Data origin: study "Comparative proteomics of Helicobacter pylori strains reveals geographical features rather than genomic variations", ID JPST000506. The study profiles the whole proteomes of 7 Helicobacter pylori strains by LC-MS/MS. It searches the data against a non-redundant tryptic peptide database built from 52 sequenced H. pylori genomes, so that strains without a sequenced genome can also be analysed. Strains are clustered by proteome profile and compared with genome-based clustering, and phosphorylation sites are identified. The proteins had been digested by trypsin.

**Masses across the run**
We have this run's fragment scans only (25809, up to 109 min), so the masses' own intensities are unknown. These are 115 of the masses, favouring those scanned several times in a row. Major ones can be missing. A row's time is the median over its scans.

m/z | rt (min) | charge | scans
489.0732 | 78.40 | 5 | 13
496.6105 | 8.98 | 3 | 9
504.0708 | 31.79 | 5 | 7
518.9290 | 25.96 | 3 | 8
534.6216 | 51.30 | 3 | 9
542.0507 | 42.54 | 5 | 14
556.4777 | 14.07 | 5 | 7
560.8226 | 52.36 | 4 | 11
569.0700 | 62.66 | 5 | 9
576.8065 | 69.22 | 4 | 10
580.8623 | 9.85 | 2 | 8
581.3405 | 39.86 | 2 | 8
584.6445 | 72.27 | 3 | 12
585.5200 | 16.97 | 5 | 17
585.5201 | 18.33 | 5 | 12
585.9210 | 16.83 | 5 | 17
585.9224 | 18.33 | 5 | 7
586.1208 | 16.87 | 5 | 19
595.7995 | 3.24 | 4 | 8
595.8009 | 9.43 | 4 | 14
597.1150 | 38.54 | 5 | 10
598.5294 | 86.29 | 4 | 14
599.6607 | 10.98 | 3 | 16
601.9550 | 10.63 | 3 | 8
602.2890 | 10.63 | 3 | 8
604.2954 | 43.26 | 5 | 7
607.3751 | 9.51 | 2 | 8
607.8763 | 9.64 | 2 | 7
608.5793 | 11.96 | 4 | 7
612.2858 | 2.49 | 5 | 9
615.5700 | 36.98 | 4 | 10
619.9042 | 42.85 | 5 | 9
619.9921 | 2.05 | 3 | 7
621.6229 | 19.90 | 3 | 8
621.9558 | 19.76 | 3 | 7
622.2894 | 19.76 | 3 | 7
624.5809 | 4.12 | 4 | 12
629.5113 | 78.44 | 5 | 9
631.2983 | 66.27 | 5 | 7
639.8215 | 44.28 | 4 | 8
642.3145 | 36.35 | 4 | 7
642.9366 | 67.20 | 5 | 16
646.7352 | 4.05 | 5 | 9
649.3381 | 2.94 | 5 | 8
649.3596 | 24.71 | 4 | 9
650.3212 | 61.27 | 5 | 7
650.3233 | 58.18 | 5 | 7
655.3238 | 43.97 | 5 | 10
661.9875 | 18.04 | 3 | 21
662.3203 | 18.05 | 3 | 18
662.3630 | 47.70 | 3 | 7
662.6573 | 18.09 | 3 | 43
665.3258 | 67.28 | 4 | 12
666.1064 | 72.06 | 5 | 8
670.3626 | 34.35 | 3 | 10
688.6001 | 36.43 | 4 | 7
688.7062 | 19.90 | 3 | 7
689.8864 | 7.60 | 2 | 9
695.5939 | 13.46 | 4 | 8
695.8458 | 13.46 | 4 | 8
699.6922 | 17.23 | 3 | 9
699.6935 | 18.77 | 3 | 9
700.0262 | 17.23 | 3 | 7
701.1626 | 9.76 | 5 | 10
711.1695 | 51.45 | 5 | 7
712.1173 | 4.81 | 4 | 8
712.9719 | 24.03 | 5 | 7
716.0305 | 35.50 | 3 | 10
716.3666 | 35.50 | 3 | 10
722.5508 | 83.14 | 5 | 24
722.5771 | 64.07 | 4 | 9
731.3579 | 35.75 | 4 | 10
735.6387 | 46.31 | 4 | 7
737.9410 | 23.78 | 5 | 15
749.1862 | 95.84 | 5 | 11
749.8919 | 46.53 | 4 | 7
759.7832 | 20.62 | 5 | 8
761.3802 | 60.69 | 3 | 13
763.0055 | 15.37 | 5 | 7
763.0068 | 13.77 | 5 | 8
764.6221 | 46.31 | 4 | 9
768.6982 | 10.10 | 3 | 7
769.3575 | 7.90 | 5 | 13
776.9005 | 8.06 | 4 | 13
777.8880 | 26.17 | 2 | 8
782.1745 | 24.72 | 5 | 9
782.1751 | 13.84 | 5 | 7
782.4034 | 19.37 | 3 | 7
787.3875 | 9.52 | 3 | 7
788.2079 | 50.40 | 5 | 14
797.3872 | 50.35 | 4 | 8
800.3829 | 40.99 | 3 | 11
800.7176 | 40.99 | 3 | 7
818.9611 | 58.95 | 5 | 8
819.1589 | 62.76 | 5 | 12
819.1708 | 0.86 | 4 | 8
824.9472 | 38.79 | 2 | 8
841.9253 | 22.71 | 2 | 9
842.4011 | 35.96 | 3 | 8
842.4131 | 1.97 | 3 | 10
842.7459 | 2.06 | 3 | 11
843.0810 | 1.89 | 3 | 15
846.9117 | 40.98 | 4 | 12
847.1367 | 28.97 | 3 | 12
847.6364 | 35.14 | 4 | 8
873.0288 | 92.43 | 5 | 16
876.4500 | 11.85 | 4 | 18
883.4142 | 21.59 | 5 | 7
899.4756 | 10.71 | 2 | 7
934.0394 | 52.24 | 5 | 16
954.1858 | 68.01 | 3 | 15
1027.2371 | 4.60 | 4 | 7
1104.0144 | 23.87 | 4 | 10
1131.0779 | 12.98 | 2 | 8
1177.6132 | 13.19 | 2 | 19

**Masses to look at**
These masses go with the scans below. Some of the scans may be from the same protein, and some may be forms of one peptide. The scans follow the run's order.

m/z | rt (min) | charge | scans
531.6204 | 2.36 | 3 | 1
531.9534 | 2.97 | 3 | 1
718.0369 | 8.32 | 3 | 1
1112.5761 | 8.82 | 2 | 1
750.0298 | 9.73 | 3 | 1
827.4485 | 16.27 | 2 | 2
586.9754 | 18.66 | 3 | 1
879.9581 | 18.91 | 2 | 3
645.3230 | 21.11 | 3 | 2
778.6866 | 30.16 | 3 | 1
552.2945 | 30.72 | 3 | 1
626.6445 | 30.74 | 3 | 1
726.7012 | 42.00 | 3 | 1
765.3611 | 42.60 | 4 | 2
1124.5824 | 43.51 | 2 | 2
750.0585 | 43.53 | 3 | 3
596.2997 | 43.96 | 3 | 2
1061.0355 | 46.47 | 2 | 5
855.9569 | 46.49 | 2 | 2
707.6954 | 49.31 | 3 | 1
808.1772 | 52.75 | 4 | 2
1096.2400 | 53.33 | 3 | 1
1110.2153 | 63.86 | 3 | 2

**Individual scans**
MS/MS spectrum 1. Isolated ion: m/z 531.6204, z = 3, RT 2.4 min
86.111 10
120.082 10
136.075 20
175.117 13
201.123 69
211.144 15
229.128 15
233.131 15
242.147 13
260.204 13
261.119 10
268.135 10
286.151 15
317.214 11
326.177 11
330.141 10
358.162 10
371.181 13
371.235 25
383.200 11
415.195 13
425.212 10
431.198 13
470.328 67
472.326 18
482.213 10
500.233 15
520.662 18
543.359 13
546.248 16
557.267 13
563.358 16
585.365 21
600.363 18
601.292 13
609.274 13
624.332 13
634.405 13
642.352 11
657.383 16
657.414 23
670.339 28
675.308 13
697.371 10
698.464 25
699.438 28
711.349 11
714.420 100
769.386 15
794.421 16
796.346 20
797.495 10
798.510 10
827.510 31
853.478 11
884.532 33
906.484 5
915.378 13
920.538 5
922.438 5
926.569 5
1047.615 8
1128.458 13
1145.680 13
Ranked matches: {"DLGYPYSVIDPLLK": "high, 90%"}
Peak annotations: 136.075 (Y immonium), 201.123 (a2), 431.198 (b4-H2O), 470.328 (y4), 546.248 (b5), 585.365 (y5), 796.346 (b7), 797.495 (y7), 884.532 (y8), 1047.615 (y9)

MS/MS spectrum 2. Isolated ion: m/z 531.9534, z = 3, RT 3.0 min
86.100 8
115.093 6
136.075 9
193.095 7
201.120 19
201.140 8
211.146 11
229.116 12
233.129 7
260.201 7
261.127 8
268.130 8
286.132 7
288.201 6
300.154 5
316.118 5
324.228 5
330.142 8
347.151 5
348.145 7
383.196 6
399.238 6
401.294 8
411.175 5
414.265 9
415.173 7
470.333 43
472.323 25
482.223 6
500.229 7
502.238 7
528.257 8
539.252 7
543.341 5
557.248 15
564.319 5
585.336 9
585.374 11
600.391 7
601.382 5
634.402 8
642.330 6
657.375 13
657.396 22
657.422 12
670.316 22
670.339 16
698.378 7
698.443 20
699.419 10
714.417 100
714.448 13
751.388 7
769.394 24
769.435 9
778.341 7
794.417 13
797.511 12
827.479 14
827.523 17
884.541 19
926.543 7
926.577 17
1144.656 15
Ranked matches: {"DLGYPYSVIDPLLK as its M+1 isotope": "very high, 99%"}
Peak annotations: 136.075 (Y immonium), 201.120 (a2), 229.116 (b2), 268.130 (b3-H2O), 324.228 (internal PLL), 470.333 (y4), 564.319 (y10-NH3^2+), 698.443 (y6), 778.341 (b7-H2O), 797.511 (y7), 884.541 (y8), 1144.656 (y10)

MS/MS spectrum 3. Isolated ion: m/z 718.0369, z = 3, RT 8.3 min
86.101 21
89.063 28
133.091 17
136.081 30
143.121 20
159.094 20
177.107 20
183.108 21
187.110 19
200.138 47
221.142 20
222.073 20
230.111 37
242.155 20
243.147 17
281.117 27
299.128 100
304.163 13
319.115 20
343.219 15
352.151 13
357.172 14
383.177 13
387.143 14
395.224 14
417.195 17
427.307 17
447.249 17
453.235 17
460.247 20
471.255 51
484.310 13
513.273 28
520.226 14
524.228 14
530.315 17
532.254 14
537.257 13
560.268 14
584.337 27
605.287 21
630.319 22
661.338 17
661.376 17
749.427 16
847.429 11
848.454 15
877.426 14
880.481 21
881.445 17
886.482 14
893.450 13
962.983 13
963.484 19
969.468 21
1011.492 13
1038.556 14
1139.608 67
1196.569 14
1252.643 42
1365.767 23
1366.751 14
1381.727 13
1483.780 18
Ranked matches: unidentified

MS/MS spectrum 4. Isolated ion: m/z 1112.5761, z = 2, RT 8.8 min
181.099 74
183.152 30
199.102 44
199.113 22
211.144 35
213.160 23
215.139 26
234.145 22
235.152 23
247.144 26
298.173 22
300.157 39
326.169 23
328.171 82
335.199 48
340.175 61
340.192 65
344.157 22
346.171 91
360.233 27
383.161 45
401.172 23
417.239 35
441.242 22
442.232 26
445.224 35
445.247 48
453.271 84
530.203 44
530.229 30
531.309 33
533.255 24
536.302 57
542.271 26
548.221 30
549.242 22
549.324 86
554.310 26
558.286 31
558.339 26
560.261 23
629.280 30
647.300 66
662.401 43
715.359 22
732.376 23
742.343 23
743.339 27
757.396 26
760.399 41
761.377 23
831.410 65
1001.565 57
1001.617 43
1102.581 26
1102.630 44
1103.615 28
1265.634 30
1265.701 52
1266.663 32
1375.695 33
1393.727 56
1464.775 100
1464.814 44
Ranked matches: {"SDPTFVLAQYTPIEITLTSK": "very high, 99%"}
Peak annotations: 234.145 (y2), 335.199 (y3), 383.161 (b4-H2O), 401.172 (b4), 445.247 (internal PTFV), 453.271 (internal PIEI), 530.229 (b5-H2O), 531.309 (y5-H2O), 549.324 (y5), 629.280 (b6-H2O), 647.300 (b6), 662.401 (y6), 760.399 (b7), 831.410 (b8), 1102.630 (y10), 1265.701 (y11), 1464.775 (y13)

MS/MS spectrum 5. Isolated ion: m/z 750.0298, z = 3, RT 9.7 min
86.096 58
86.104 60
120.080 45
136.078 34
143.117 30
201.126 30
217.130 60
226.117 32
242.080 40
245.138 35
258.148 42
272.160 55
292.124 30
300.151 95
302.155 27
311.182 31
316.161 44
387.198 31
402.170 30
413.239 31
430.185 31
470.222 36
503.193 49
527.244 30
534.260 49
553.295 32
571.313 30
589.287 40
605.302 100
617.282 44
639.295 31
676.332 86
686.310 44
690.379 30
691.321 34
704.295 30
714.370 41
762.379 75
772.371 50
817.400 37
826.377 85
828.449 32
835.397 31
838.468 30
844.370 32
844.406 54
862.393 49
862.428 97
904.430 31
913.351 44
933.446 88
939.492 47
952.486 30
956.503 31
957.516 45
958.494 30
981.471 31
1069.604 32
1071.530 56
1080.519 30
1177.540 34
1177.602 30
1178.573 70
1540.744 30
Ranked matches: {"(cam)-IELGTDTGLNPFAWAAC(cam)VQK": "low, 60%", "IE(cam)LGTDTGLNPFAWAAC(cam)VQK": "very low, 10%"}
The peaks do not settle the modification site.
Peak annotations (first sequence): 86.096 (L/I immonium), 120.080 (F immonium), 143.117 (a1), 258.148 (y2-NH3), 272.160 (a2), 300.151 (b2), 316.161 (internal PFA), 413.239 (b3), 534.260 (y4), 553.295 (b5-H2O), 571.313 (b5), 589.287 (y10^2+), 605.302 (y5), 676.332 (y6), 826.377 (b8-H2O), 844.406 (b8), 862.428 (y7), 933.446 (y8), 939.492 (b9-H2O), 1071.530 (b10), 1080.519 (y9), 1177.602 (y10)

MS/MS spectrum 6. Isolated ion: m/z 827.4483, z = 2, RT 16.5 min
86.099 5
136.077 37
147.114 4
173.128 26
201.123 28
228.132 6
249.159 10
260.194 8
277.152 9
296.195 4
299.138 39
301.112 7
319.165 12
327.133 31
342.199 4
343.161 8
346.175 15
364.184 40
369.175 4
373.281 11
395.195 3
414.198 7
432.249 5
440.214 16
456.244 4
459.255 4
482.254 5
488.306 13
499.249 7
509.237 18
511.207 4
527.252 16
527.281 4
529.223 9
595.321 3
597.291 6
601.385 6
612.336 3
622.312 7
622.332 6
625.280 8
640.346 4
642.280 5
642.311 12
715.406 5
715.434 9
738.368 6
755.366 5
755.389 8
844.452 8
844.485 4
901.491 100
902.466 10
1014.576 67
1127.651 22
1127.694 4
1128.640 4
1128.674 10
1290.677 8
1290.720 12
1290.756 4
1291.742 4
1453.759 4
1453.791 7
Ranked matches: {"SIYYLLGENLDLLK": "very high, 99%"}
Peak annotations: 86.099 (L/I immonium), 136.077 (Y immonium), 147.114 (y1), 173.128 (a2), 201.123 (b2), 228.132 (internal NL), 249.159 (internal IY-CO), 260.194 (y2), 277.152 (internal IY), 299.138 (internal YY-CO), 301.112 (internal GEN), 327.133 (internal YY), 342.199 (internal LDL), 343.161 (internal NLD), 346.175 (b3-H2O), 364.184 (b3), 373.281 (y3), 414.198 (internal LGEN), 440.214 (internal IYY), 456.244 (internal NLDL), 488.306 (y4), 509.237 (b4-H2O), 527.252 (b4), 601.385 (y5), 612.336 (a5), 622.332 (b5-H2O), 640.346 (b5), 715.434 (y6), 844.485 (y7), 901.491 (y8), 1014.576 (y9), 1127.651 (y10), 1290.720 (y11), 1453.791 (y12)

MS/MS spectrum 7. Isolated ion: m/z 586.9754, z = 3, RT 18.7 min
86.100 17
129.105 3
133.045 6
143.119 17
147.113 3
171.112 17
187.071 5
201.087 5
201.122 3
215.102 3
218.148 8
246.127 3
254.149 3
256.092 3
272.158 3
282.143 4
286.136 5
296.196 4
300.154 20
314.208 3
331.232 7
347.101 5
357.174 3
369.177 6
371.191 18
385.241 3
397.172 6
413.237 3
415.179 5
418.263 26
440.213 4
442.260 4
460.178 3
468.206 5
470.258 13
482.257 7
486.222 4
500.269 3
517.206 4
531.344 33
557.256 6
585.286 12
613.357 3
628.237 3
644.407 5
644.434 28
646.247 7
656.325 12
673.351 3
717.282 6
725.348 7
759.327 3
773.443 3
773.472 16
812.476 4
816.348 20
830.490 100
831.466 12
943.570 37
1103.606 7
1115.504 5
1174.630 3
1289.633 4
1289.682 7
Ranked matches: {"AVEAVDAC(cam)LGEILSLAK": "very high, 99%"}
Peak annotations: 143.119 (a2), 147.113 (y1), 171.112 (b2), 187.071 (internal DA), 201.087 (internal EA), 201.122 (y2-NH3), 215.102 (internal VD), 218.148 (y2), 272.158 (a3), 282.143 (b3-H2O), 286.136 (internal AVD), 300.154 (b3), 314.208 (y3-NH3), 331.232 (y3), 347.101 (internal DAC(cam)), 357.174 (internal AVDA), 371.191 (b4), 385.241 (internal LSLA), 413.237 (internal LGEI), 415.179 (internal EAVD), 418.263 (y4), 442.260 (a5), 470.258 (b5), 531.344 (y5), 585.286 (b6), 644.434 (y6), 656.325 (b7), 773.472 (y7), 812.476 (y8-H2O), 816.348 (b8), 830.490 (y8), 943.570 (y9), 1103.606 (y10), 1115.504 (b11), 1174.630 (y11), 1289.682 (y12)

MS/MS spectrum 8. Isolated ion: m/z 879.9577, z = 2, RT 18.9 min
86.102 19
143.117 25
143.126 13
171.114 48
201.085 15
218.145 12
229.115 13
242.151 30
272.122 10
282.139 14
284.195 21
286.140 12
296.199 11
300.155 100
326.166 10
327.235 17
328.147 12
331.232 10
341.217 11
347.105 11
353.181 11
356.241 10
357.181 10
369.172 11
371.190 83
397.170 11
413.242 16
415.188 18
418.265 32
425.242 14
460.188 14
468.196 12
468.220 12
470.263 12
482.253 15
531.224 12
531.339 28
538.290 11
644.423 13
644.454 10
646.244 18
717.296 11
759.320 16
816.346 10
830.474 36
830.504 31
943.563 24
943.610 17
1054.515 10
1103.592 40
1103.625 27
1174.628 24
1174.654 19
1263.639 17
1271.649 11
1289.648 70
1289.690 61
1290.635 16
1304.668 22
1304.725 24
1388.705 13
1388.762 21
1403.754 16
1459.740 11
Same neutral mass as scan 7, in a different charge state and at about the same time. The peaks in common include scan 7's y3, y4, y6, y8, y9, y10, y11 and y12.
Ranked matches: {"AVEAVDAC(cam)LGEILSLAK": "very high, 99%"}
Peak annotations: 143.117 (a2), 171.114 (b2), 201.085 (internal EA), 282.139 (b3-H2O), 286.140 (internal AVD), 300.155 (b3), 331.232 (y3), 347.105 (internal DAC(cam)), 353.181 (b4-H2O), 371.190 (b4), 413.242 (internal LGEI), 418.265 (y4), 460.188 (internal DAC(cam)L), 470.263 (b5), 644.423 (y6), 816.346 (b8), 830.504 (y8), 943.563 (y9), 1103.625 (y10), 1174.654 (y11), 1271.649 (y12-H2O), 1289.690 (y12), 1388.762 (y13)

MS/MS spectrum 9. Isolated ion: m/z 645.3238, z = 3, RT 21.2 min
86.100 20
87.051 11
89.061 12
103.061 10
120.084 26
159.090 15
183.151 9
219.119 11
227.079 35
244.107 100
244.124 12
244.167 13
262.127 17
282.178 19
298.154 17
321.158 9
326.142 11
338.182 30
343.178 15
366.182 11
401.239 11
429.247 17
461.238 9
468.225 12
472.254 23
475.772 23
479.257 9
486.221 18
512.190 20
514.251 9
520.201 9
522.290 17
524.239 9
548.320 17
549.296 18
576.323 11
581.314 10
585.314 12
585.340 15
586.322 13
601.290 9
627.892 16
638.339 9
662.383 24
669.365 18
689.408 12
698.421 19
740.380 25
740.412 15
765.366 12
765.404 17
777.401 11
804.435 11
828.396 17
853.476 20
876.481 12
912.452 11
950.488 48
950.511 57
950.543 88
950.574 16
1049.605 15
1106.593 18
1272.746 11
Ranked matches: {"(cam)-VNNTLNDFFNLLNNPK": "very low, 35%"}
Peak annotations: 120.084 (F immonium), 244.167 (y2), 468.225 (b4-H2O), 472.254 (y4), 486.221 (b4), 581.314 (b5-H2O), 585.340 (y5), 698.421 (y6), 828.396 (b7), 1106.593 (y9)

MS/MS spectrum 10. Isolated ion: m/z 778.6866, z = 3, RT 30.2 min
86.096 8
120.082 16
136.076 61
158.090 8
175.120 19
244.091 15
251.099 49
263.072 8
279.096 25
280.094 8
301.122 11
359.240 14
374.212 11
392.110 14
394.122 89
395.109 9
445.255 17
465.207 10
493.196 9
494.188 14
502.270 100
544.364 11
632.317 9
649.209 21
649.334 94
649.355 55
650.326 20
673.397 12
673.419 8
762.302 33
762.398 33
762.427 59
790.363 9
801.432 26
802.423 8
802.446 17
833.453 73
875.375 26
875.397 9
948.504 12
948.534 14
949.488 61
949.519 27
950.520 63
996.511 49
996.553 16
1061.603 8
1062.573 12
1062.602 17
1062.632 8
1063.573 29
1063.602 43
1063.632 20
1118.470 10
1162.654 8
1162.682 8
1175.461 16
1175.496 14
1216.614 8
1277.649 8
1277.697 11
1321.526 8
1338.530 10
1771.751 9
Ranked matches: {"M(ox)DEQELINEGYYAIFGAAGAR": "very high, 99%"}
Peak annotations: 86.096 (L/I immonium), 120.082 (F immonium), 136.076 (Y immonium), 158.090 (y1-NH3), 175.120 (y1), 244.091 (internal NE), 263.072 (b2), 374.212 (y4), 392.110 (b3), 445.255 (y5), 502.270 (y6), 632.317 (y7-NH3), 649.209 (b5), 649.334 (y7), 762.302 (b6), 762.427 (y8), 833.453 (y9), 875.375 (b7), 996.511 (y10), 1118.470 (b9), 1175.496 (b10), 1216.614 (y12), 1321.526 (b11-NH3), 1338.530 (b11)

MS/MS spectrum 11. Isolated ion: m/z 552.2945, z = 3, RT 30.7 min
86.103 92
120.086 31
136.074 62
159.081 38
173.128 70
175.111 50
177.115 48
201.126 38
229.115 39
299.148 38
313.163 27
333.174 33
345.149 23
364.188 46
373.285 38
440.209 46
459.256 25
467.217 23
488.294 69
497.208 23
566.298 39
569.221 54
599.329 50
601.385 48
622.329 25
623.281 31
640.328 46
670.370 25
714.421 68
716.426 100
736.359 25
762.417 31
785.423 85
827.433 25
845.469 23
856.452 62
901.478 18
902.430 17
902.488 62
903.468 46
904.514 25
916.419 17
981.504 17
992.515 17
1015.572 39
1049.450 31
Compared with scan 6, the neutral mass is about 0.98 Da heavier. Recurring here: scan 6's b2, b3, y3 and y5. Moved by the same mass: scan 6's y6 to 716.426, y7 to 845.469, y8 to 902.488, y9 to 1015.572.
Ranked matches: {"SIYYLLGEN(deam)LDLLK": "very high, 98%"}
Peak annotations: 136.074 (Y immonium), 173.128 (a2), 201.126 (b2), 364.188 (b3), 373.285 (y3), 601.385 (y5), 622.329 (b5-H2O), 640.328 (b5), 716.426 (y6), 845.469 (y7), 902.488 (y8), 1015.572 (y9)

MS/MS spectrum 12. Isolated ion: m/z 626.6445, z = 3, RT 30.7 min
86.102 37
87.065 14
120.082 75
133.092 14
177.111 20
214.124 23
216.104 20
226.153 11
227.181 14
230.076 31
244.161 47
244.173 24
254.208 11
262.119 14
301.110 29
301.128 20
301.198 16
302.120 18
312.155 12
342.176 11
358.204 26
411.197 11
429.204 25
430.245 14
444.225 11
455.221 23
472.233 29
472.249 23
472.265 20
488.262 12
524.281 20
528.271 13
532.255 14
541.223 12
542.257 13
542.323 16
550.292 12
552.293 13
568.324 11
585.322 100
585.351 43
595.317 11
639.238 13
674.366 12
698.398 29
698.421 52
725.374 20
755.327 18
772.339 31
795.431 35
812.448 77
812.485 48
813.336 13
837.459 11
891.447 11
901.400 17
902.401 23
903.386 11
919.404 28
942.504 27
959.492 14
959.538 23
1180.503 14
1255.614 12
Ranked matches: {"VNNTLN(deam)DFFNLLNNPK": "high, 95%"}
Peak annotations: 120.082 (F immonium), 226.153 (y2-H2O), 244.161 (y2), 342.176 (internal LNN), 358.204 (y3), 411.197 (b4-H2O), 429.204 (b4), 455.221 (y4-NH3), 472.249 (y4), 524.281 (b5-H2O), 585.322 (y5), 698.421 (y6), 725.374 (y12^2+), 755.327 (b7-NH3), 772.339 (b7), 795.431 (y7-NH3), 812.448 (y7), 901.400 (b8-H2O), 902.401 (b8-NH3), 919.404 (b8), 942.504 (y8-NH3), 959.538 (y8), 1180.503 (b10)

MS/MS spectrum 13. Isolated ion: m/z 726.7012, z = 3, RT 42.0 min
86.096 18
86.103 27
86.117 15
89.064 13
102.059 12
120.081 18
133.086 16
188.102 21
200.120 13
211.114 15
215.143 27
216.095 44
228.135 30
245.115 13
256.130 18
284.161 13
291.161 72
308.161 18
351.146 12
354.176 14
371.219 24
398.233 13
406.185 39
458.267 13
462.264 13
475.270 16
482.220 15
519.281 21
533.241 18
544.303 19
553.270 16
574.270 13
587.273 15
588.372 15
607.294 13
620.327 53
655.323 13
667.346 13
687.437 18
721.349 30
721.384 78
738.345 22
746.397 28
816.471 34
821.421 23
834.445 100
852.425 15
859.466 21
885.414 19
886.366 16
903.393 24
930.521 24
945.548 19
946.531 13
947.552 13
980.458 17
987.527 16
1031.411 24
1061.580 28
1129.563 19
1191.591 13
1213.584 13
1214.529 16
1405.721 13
Ranked matches: {"NTTQSLEEITNIITTIDSK(cam)": "very low, 30%", "NTTQSLEEITNIITTID(cam)SK": "very low, 5%"}
The peaks do not settle the modification site.
Peak annotations (first sequence): 86.096 (L/I immonium), 188.102 (a2), 216.095 (b2), 291.161 (y2), 519.281 (y4), 620.327 (y5), 721.384 (y6), 834.445 (y7), 886.366 (b8-NH3), 903.393 (b8), 930.521 (y8-NH3), 947.552 (y8), 1061.580 (y9), 1213.584 (b11-H2O), 1214.529 (b11-NH3)

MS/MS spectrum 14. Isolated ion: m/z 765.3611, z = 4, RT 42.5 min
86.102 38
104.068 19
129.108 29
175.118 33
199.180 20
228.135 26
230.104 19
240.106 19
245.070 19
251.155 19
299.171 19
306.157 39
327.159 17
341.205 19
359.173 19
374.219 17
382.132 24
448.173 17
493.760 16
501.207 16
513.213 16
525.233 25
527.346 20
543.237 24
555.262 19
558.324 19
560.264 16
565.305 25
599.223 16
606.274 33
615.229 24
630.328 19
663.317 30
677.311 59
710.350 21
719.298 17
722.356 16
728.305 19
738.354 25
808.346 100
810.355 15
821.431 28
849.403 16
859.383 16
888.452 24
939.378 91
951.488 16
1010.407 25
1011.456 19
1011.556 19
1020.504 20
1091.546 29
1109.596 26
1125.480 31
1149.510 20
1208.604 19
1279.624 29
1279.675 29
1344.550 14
Ranked matches: {"GVELSNHLTSAVALIGDEQNAMMANWMR": "high, 90%"}
Peak annotations: 175.118 (y1), 306.157 (y2), 606.274 (y4), 677.311 (y5), 808.346 (y6), 939.378 (y7), 951.488 (b9), 1010.407 (y8), 1020.504 (b10-H2O), 1091.546 (b11-H2O), 1208.604 (b12), 1279.675 (b13)

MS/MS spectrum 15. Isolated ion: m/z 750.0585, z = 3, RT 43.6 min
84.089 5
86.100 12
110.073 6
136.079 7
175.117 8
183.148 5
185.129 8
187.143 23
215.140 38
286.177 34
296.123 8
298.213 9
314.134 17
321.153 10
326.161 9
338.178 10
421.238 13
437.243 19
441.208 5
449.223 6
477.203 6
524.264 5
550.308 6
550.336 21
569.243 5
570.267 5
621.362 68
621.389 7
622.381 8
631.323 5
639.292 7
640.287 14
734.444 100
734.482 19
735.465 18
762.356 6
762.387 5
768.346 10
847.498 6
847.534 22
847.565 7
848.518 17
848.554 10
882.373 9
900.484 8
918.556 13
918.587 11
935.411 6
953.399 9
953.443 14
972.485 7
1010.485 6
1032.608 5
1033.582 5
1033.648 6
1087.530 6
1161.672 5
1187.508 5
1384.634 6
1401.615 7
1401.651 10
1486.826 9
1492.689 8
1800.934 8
Ranked matches: {"TLAYPTDPLDENAIIALVYR": "very high, 99%"}
Peak annotations: 175.117 (y1), 185.129 (internal LA), 187.143 (a2), 215.140 (b2), 286.177 (b3), 296.123 (internal PTD-H2O), 298.213 (internal AII), 314.134 (internal PTD), 321.153 (y2-NH3), 338.178 (y2), 437.243 (y3), 550.336 (y4), 621.362 (y5), 639.292 (internal PTDPLD), 640.287 (internal PLDENA), 734.444 (y6), 762.356 (b7), 847.534 (y7), 900.484 (y16^2+), 918.587 (y8), 972.485 (b9), 1032.608 (y9), 1087.530 (b10), 1161.672 (y10), 1384.634 (b13-NH3), 1401.651 (b13), 1486.826 (y13)

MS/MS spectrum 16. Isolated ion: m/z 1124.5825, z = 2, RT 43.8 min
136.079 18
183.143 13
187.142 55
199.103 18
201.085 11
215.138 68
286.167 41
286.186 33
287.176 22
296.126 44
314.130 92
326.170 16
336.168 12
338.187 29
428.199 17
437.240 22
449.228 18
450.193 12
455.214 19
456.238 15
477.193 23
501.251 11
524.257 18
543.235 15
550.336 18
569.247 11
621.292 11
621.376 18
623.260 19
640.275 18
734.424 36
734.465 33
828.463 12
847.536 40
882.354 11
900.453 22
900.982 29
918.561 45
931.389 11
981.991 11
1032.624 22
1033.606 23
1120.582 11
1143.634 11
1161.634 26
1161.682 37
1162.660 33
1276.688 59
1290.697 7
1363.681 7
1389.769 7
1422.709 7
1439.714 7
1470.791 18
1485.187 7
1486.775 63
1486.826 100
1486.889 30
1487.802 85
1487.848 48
The same neutral mass as scan 15, at another charge and at about the same time. Recurring here: that scan's b2, y2, y4, y5, y7, y9, y10 and y13.
Ranked matches: {"TLAYPTDPLDENAIIALVYR": "very high, 99%"}
Peak annotations: 136.079 (Y immonium), 187.142 (a2), 215.138 (b2), 326.170 (internal DPL), 338.187 (y2), 455.214 (internal PLDE), 550.336 (y4), 621.376 (y5), 734.465 (y6), 847.536 (y7), 918.561 (y8), 1032.624 (y9), 1143.634 (y10-H2O), 1161.682 (y10), 1276.688 (y11), 1389.769 (y12), 1486.826 (y13)

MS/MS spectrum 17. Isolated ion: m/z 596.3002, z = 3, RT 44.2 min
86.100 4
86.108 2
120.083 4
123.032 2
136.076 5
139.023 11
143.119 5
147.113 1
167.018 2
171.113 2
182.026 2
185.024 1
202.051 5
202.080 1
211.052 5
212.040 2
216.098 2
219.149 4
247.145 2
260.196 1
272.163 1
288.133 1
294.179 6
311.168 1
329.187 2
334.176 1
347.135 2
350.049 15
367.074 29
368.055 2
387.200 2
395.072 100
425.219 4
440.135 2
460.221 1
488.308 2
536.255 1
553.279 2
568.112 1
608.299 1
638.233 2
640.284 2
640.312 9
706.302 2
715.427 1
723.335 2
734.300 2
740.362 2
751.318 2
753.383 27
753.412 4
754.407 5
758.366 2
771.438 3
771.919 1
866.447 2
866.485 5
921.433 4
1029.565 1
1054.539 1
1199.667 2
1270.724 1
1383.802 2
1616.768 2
Ranked matches: {"GILNGTSNYILSQMFK as its M+1 isotope": "high, 90%"}
Peak annotations: 120.083 (F immonium), 136.076 (Y immonium), 143.119 (a2), 147.113 (y1), 171.113 (b2), 294.179 (y2), 347.135 (internal SQM), 425.219 (y3), 460.221 (internal LSQM), 536.255 (y4-NH3), 553.279 (y4), 640.312 (y5), 740.362 (b8-NH3), 753.383 (y6), 866.485 (y7)

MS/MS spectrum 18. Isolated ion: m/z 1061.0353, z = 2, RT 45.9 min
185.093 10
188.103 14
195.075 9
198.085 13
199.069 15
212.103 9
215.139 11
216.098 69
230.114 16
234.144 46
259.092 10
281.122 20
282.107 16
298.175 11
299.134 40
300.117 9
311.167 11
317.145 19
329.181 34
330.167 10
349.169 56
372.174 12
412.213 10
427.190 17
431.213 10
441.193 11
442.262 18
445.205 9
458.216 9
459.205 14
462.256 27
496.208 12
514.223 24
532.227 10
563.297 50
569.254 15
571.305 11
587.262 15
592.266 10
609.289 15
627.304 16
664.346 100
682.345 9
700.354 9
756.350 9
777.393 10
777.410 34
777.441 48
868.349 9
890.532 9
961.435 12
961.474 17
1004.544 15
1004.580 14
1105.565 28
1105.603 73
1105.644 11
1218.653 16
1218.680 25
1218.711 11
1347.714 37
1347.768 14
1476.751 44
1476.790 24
Ranked matches: {"NTTQSLEEITNIITTIDSK": "very high, 99%"}
Peak annotations: 188.103 (a2), 198.085 (b2-H2O), 199.069 (b2-NH3), 212.103 (internal TQ-H2O), 215.139 (internal IT), 216.098 (b2), 230.114 (internal TQ), 234.144 (y2), 259.092 (internal EE), 299.134 (b3-H2O), 300.117 (b3-NH3), 317.145 (b3), 329.181 (internal QSL), 330.167 (internal SLE), 349.169 (y3), 372.174 (internal LEE), 427.190 (b4-H2O), 431.213 (internal TTID), 442.262 (internal ITNI), 445.205 (b4), 459.205 (internal SLEE), 462.256 (y4), 514.223 (b5-H2O), 532.227 (b5), 563.297 (y5), 627.304 (b6-H2O), 664.346 (y6), 756.350 (b7-H2O), 777.441 (y7), 890.532 (y8), 1004.580 (y9), 1105.603 (y10), 1218.680 (y11), 1347.714 (y12), 1476.790 (y13)

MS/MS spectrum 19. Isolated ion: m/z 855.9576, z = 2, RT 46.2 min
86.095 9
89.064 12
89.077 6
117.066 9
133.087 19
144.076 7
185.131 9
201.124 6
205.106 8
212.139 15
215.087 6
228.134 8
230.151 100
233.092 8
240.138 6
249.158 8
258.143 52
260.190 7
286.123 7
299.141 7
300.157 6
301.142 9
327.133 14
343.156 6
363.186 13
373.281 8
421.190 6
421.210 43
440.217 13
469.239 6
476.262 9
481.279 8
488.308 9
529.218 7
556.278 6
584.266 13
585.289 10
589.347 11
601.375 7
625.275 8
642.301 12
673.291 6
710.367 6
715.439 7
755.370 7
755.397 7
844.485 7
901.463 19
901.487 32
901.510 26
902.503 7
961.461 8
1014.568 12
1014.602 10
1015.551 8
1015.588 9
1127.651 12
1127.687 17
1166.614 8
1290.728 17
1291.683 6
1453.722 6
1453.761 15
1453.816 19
Relative to scan 6, the neutral mass is about 57.02 Da heavier. Recurring here: that scan's y4, y6, y7, y8, y9, y10, y11 and y12. Moved by the same mass: that scan's b2 to 258.143, b3 to 421.210, b4 to 584.266.
Ranked matches: {"(cam)-SIYYLLGENLDLLK": "moderate, 70%"}
Peak annotations: 86.095 (L/I immonium), 117.066 (a1), 228.134 (internal NL), 230.151 (a2), 240.138 (b2-H2O), 258.143 (b2), 299.141 (internal YY-CO), 300.157 (internal LGE), 327.133 (internal YY), 373.281 (y3), 421.210 (b3), 440.217 (internal IYY), 488.308 (y4), 556.278 (a4), 584.266 (b4), 715.439 (y6), 844.485 (y7), 901.510 (y8), 1014.568 (y9), 1127.651 (y10), 1290.728 (y11), 1453.816 (y12)

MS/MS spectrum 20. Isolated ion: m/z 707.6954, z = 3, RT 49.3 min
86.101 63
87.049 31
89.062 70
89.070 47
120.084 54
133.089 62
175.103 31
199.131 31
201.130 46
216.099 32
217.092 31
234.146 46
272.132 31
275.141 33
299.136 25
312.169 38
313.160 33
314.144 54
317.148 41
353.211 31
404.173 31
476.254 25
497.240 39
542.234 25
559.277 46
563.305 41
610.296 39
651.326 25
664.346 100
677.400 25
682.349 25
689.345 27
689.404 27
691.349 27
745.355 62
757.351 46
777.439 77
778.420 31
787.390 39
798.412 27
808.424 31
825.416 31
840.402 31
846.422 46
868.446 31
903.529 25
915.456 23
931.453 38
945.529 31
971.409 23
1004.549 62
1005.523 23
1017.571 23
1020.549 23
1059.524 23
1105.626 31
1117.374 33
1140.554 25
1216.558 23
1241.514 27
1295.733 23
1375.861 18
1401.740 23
The same neutral mass as scan 18, at another charge, but 3 min later. Recurring here: that scan's b2, b3, y2, y5, y6, y7 and y10.
Ranked matches: {"NTTQSLEEITNIITTIDSK": "high, 90%"}
Peak annotations: 216.099 (b2), 234.146 (y2), 299.136 (b3-H2O), 317.148 (b3), 563.305 (y5), 664.346 (y6), 757.351 (b7-NH3), 777.439 (y7), 1105.626 (y10)

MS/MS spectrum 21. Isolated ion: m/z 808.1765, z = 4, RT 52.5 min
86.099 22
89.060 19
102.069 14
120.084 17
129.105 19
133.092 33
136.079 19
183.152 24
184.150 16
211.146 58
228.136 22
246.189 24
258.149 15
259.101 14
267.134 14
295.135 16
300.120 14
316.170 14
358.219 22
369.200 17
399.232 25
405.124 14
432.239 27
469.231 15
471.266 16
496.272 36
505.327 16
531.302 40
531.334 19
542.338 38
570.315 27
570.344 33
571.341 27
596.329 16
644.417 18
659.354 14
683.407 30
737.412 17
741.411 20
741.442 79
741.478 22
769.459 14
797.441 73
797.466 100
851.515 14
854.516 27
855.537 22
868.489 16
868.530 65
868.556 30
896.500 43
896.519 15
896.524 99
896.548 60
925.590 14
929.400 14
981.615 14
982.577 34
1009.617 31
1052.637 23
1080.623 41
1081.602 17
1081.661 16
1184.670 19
Ranked matches: {"RSGGIVIGGVIAPIFFATC(cam)EDSGALPIVADVK": "high, 90%"}
Peak annotations: 86.099 (L/I immonium), 399.232 (b9^2+), 432.239 (y4), 471.266 (b5), 496.272 (internal PIVAD), 531.302 (y5), 542.338 (a6), 570.344 (b6), 683.407 (b7), 741.442 (y7), 769.459 (a9), 797.466 (b9), 854.516 (y8), 868.530 (a10), 896.524 (b10), 981.615 (a11), 982.577 (y10), 1009.617 (b11), 1080.623 (b12), 1184.670 (y12)

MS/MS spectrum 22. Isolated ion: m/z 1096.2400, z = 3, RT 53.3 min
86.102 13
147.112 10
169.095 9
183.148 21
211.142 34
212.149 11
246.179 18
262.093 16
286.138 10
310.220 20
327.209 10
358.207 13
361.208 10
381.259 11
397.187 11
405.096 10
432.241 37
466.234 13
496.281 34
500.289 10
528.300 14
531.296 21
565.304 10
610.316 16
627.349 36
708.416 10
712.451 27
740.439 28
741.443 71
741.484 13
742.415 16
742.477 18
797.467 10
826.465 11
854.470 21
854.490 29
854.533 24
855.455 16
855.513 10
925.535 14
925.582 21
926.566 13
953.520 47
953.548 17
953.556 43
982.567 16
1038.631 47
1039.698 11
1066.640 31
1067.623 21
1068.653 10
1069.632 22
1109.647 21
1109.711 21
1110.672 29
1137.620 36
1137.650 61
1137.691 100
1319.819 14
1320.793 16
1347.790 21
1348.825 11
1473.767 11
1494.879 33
Ranked matches: {"(cam)-RSGGIVIGGVIAPIFFATC(cam)EDSGALPIVADVK": "low, 40%"}
Peak annotations: 147.112 (y1), 246.179 (y2), 286.138 (internal VAD), 361.208 (y3), 397.187 (b4-H2O), 432.241 (y4), 627.349 (b6), 712.451 (a7), 740.439 (b7), 741.443 (y7), 797.467 (b8), 854.490 (b9), 854.533 (y8), 925.582 (y9), 953.556 (b10), 1066.640 (b11), 1069.632 (y11), 1137.691 (b12), 1319.819 (a14), 1347.790 (b14), 1494.879 (b15)

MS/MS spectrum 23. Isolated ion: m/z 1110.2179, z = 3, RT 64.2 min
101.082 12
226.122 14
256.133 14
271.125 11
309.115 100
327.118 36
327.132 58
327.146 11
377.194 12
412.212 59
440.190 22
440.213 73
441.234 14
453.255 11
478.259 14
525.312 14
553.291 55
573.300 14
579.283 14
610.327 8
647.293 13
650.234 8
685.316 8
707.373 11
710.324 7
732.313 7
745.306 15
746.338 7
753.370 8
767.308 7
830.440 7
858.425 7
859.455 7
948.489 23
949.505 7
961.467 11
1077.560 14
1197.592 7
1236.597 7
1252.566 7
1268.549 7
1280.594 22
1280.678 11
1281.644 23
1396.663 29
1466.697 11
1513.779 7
Ranked matches: {"(pyro)-QSQIILPASLFNDPQLNADGFQQLQTTTTR": "low, 60%"}
Peak annotations: 309.115 (b3-H2O), 327.132 (b3), 440.213 (b4), 478.259 (y4), 553.291 (b5), 707.373 (y6), 1280.678 (y11), 1466.697 (y13)

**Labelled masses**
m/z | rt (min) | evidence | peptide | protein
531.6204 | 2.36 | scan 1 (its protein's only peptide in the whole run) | DLGYPYSVIDPLLK | nadE (rests on one peptide)
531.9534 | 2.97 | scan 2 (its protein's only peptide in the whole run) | DLGYPYSVIDPLLK as its M+1 isotope | nadE (rests on one peptide)
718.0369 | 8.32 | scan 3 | no label | -
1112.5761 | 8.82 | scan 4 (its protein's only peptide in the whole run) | SDPTFVLAQYTPIEITLTSK | Cag pathogenicity island protein (Q75XH1) (rests on one peptide)
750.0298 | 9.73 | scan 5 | (cam)-IELGTDTGLNPFAWAAC(cam)VQK (uncertain) | cagE, if the peptide is right
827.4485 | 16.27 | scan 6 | SIYYLLGENLDLLK | htpG
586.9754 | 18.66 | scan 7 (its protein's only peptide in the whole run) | AVEAVDAC(cam)LGEILSLAK | gpmI (rests on one peptide)
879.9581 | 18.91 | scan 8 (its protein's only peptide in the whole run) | AVEAVDAC(cam)LGEILSLAK | gpmI (rests on one peptide)
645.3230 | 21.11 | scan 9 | (cam)-VNNTLNDFFNLLNNPK (only a guess) | tlpC, if the peptide is right
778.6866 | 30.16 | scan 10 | M(ox)DEQELINEGYYAIFGAAGAR | acnB
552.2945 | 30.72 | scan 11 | SIYYLLGEN(deam)LDLLK | htpG
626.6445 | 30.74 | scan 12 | VNNTLN(deam)DFFNLLNNPK | tlpC
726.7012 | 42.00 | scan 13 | NTTQSLEEITNIITTIDSK(cam) (only a guess) | tlpC, if the peptide is right
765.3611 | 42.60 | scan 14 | GVELSNHLTSAVALIGDEQNAMMANWMR | a variant or close relative of htpG
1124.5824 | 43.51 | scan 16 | TLAYPTDPLDENAIIALVYR | repB
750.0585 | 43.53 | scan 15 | TLAYPTDPLDENAIIALVYR | repB
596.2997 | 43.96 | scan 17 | GILNGTSNYILSQMFK as its M+1 isotope | hom
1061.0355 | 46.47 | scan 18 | NTTQSLEEITNIITTIDSK | tlpC
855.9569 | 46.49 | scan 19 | (cam)-SIYYLLGENLDLLK (uncertain) | htpG, if the peptide is right
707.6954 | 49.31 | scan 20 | NTTQSLEEITNIITTIDSK | tlpC
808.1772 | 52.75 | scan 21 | RSGGIVIGGVIAPIFFATC(cam)EDSGALPIVADVK | acnB
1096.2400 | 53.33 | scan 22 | (cam)-RSGGIVIGGVIAPIFFATC(cam)EDSGALPIVADVK (only a guess) | acnB, if the peptide is right
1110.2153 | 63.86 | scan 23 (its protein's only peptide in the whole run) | (pyro)-QSQIILPASLFNDPQLNADGFQQLQTTTTR (uncertain) | Outer membrane beta-barrel protein (A0A438ZHX6), if the peptide is right (rests on one peptide)

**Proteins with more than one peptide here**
- Scans 6, 11 and 14: 2 peptides of Chaperone protein HtpG (htpG, P56116) or of its close relatives. Scan 19 may belong here too.
- Scans 10 and 21: 2 peptides of Aconitate hydratase B (acnB, P56418). These scans cover residues 261-292 and 740-760 of its 852 residues. Scan 22 may belong here too.
- Scans 12, 18 and 20: 2 peptides of Methyl-accepting chemotaxis protein TlpC (tlpC, A0AAE7PHC7). These scans cover residues 332-347 and 516-534 of its 673 residues. Scans 9 and 13 may belong here too.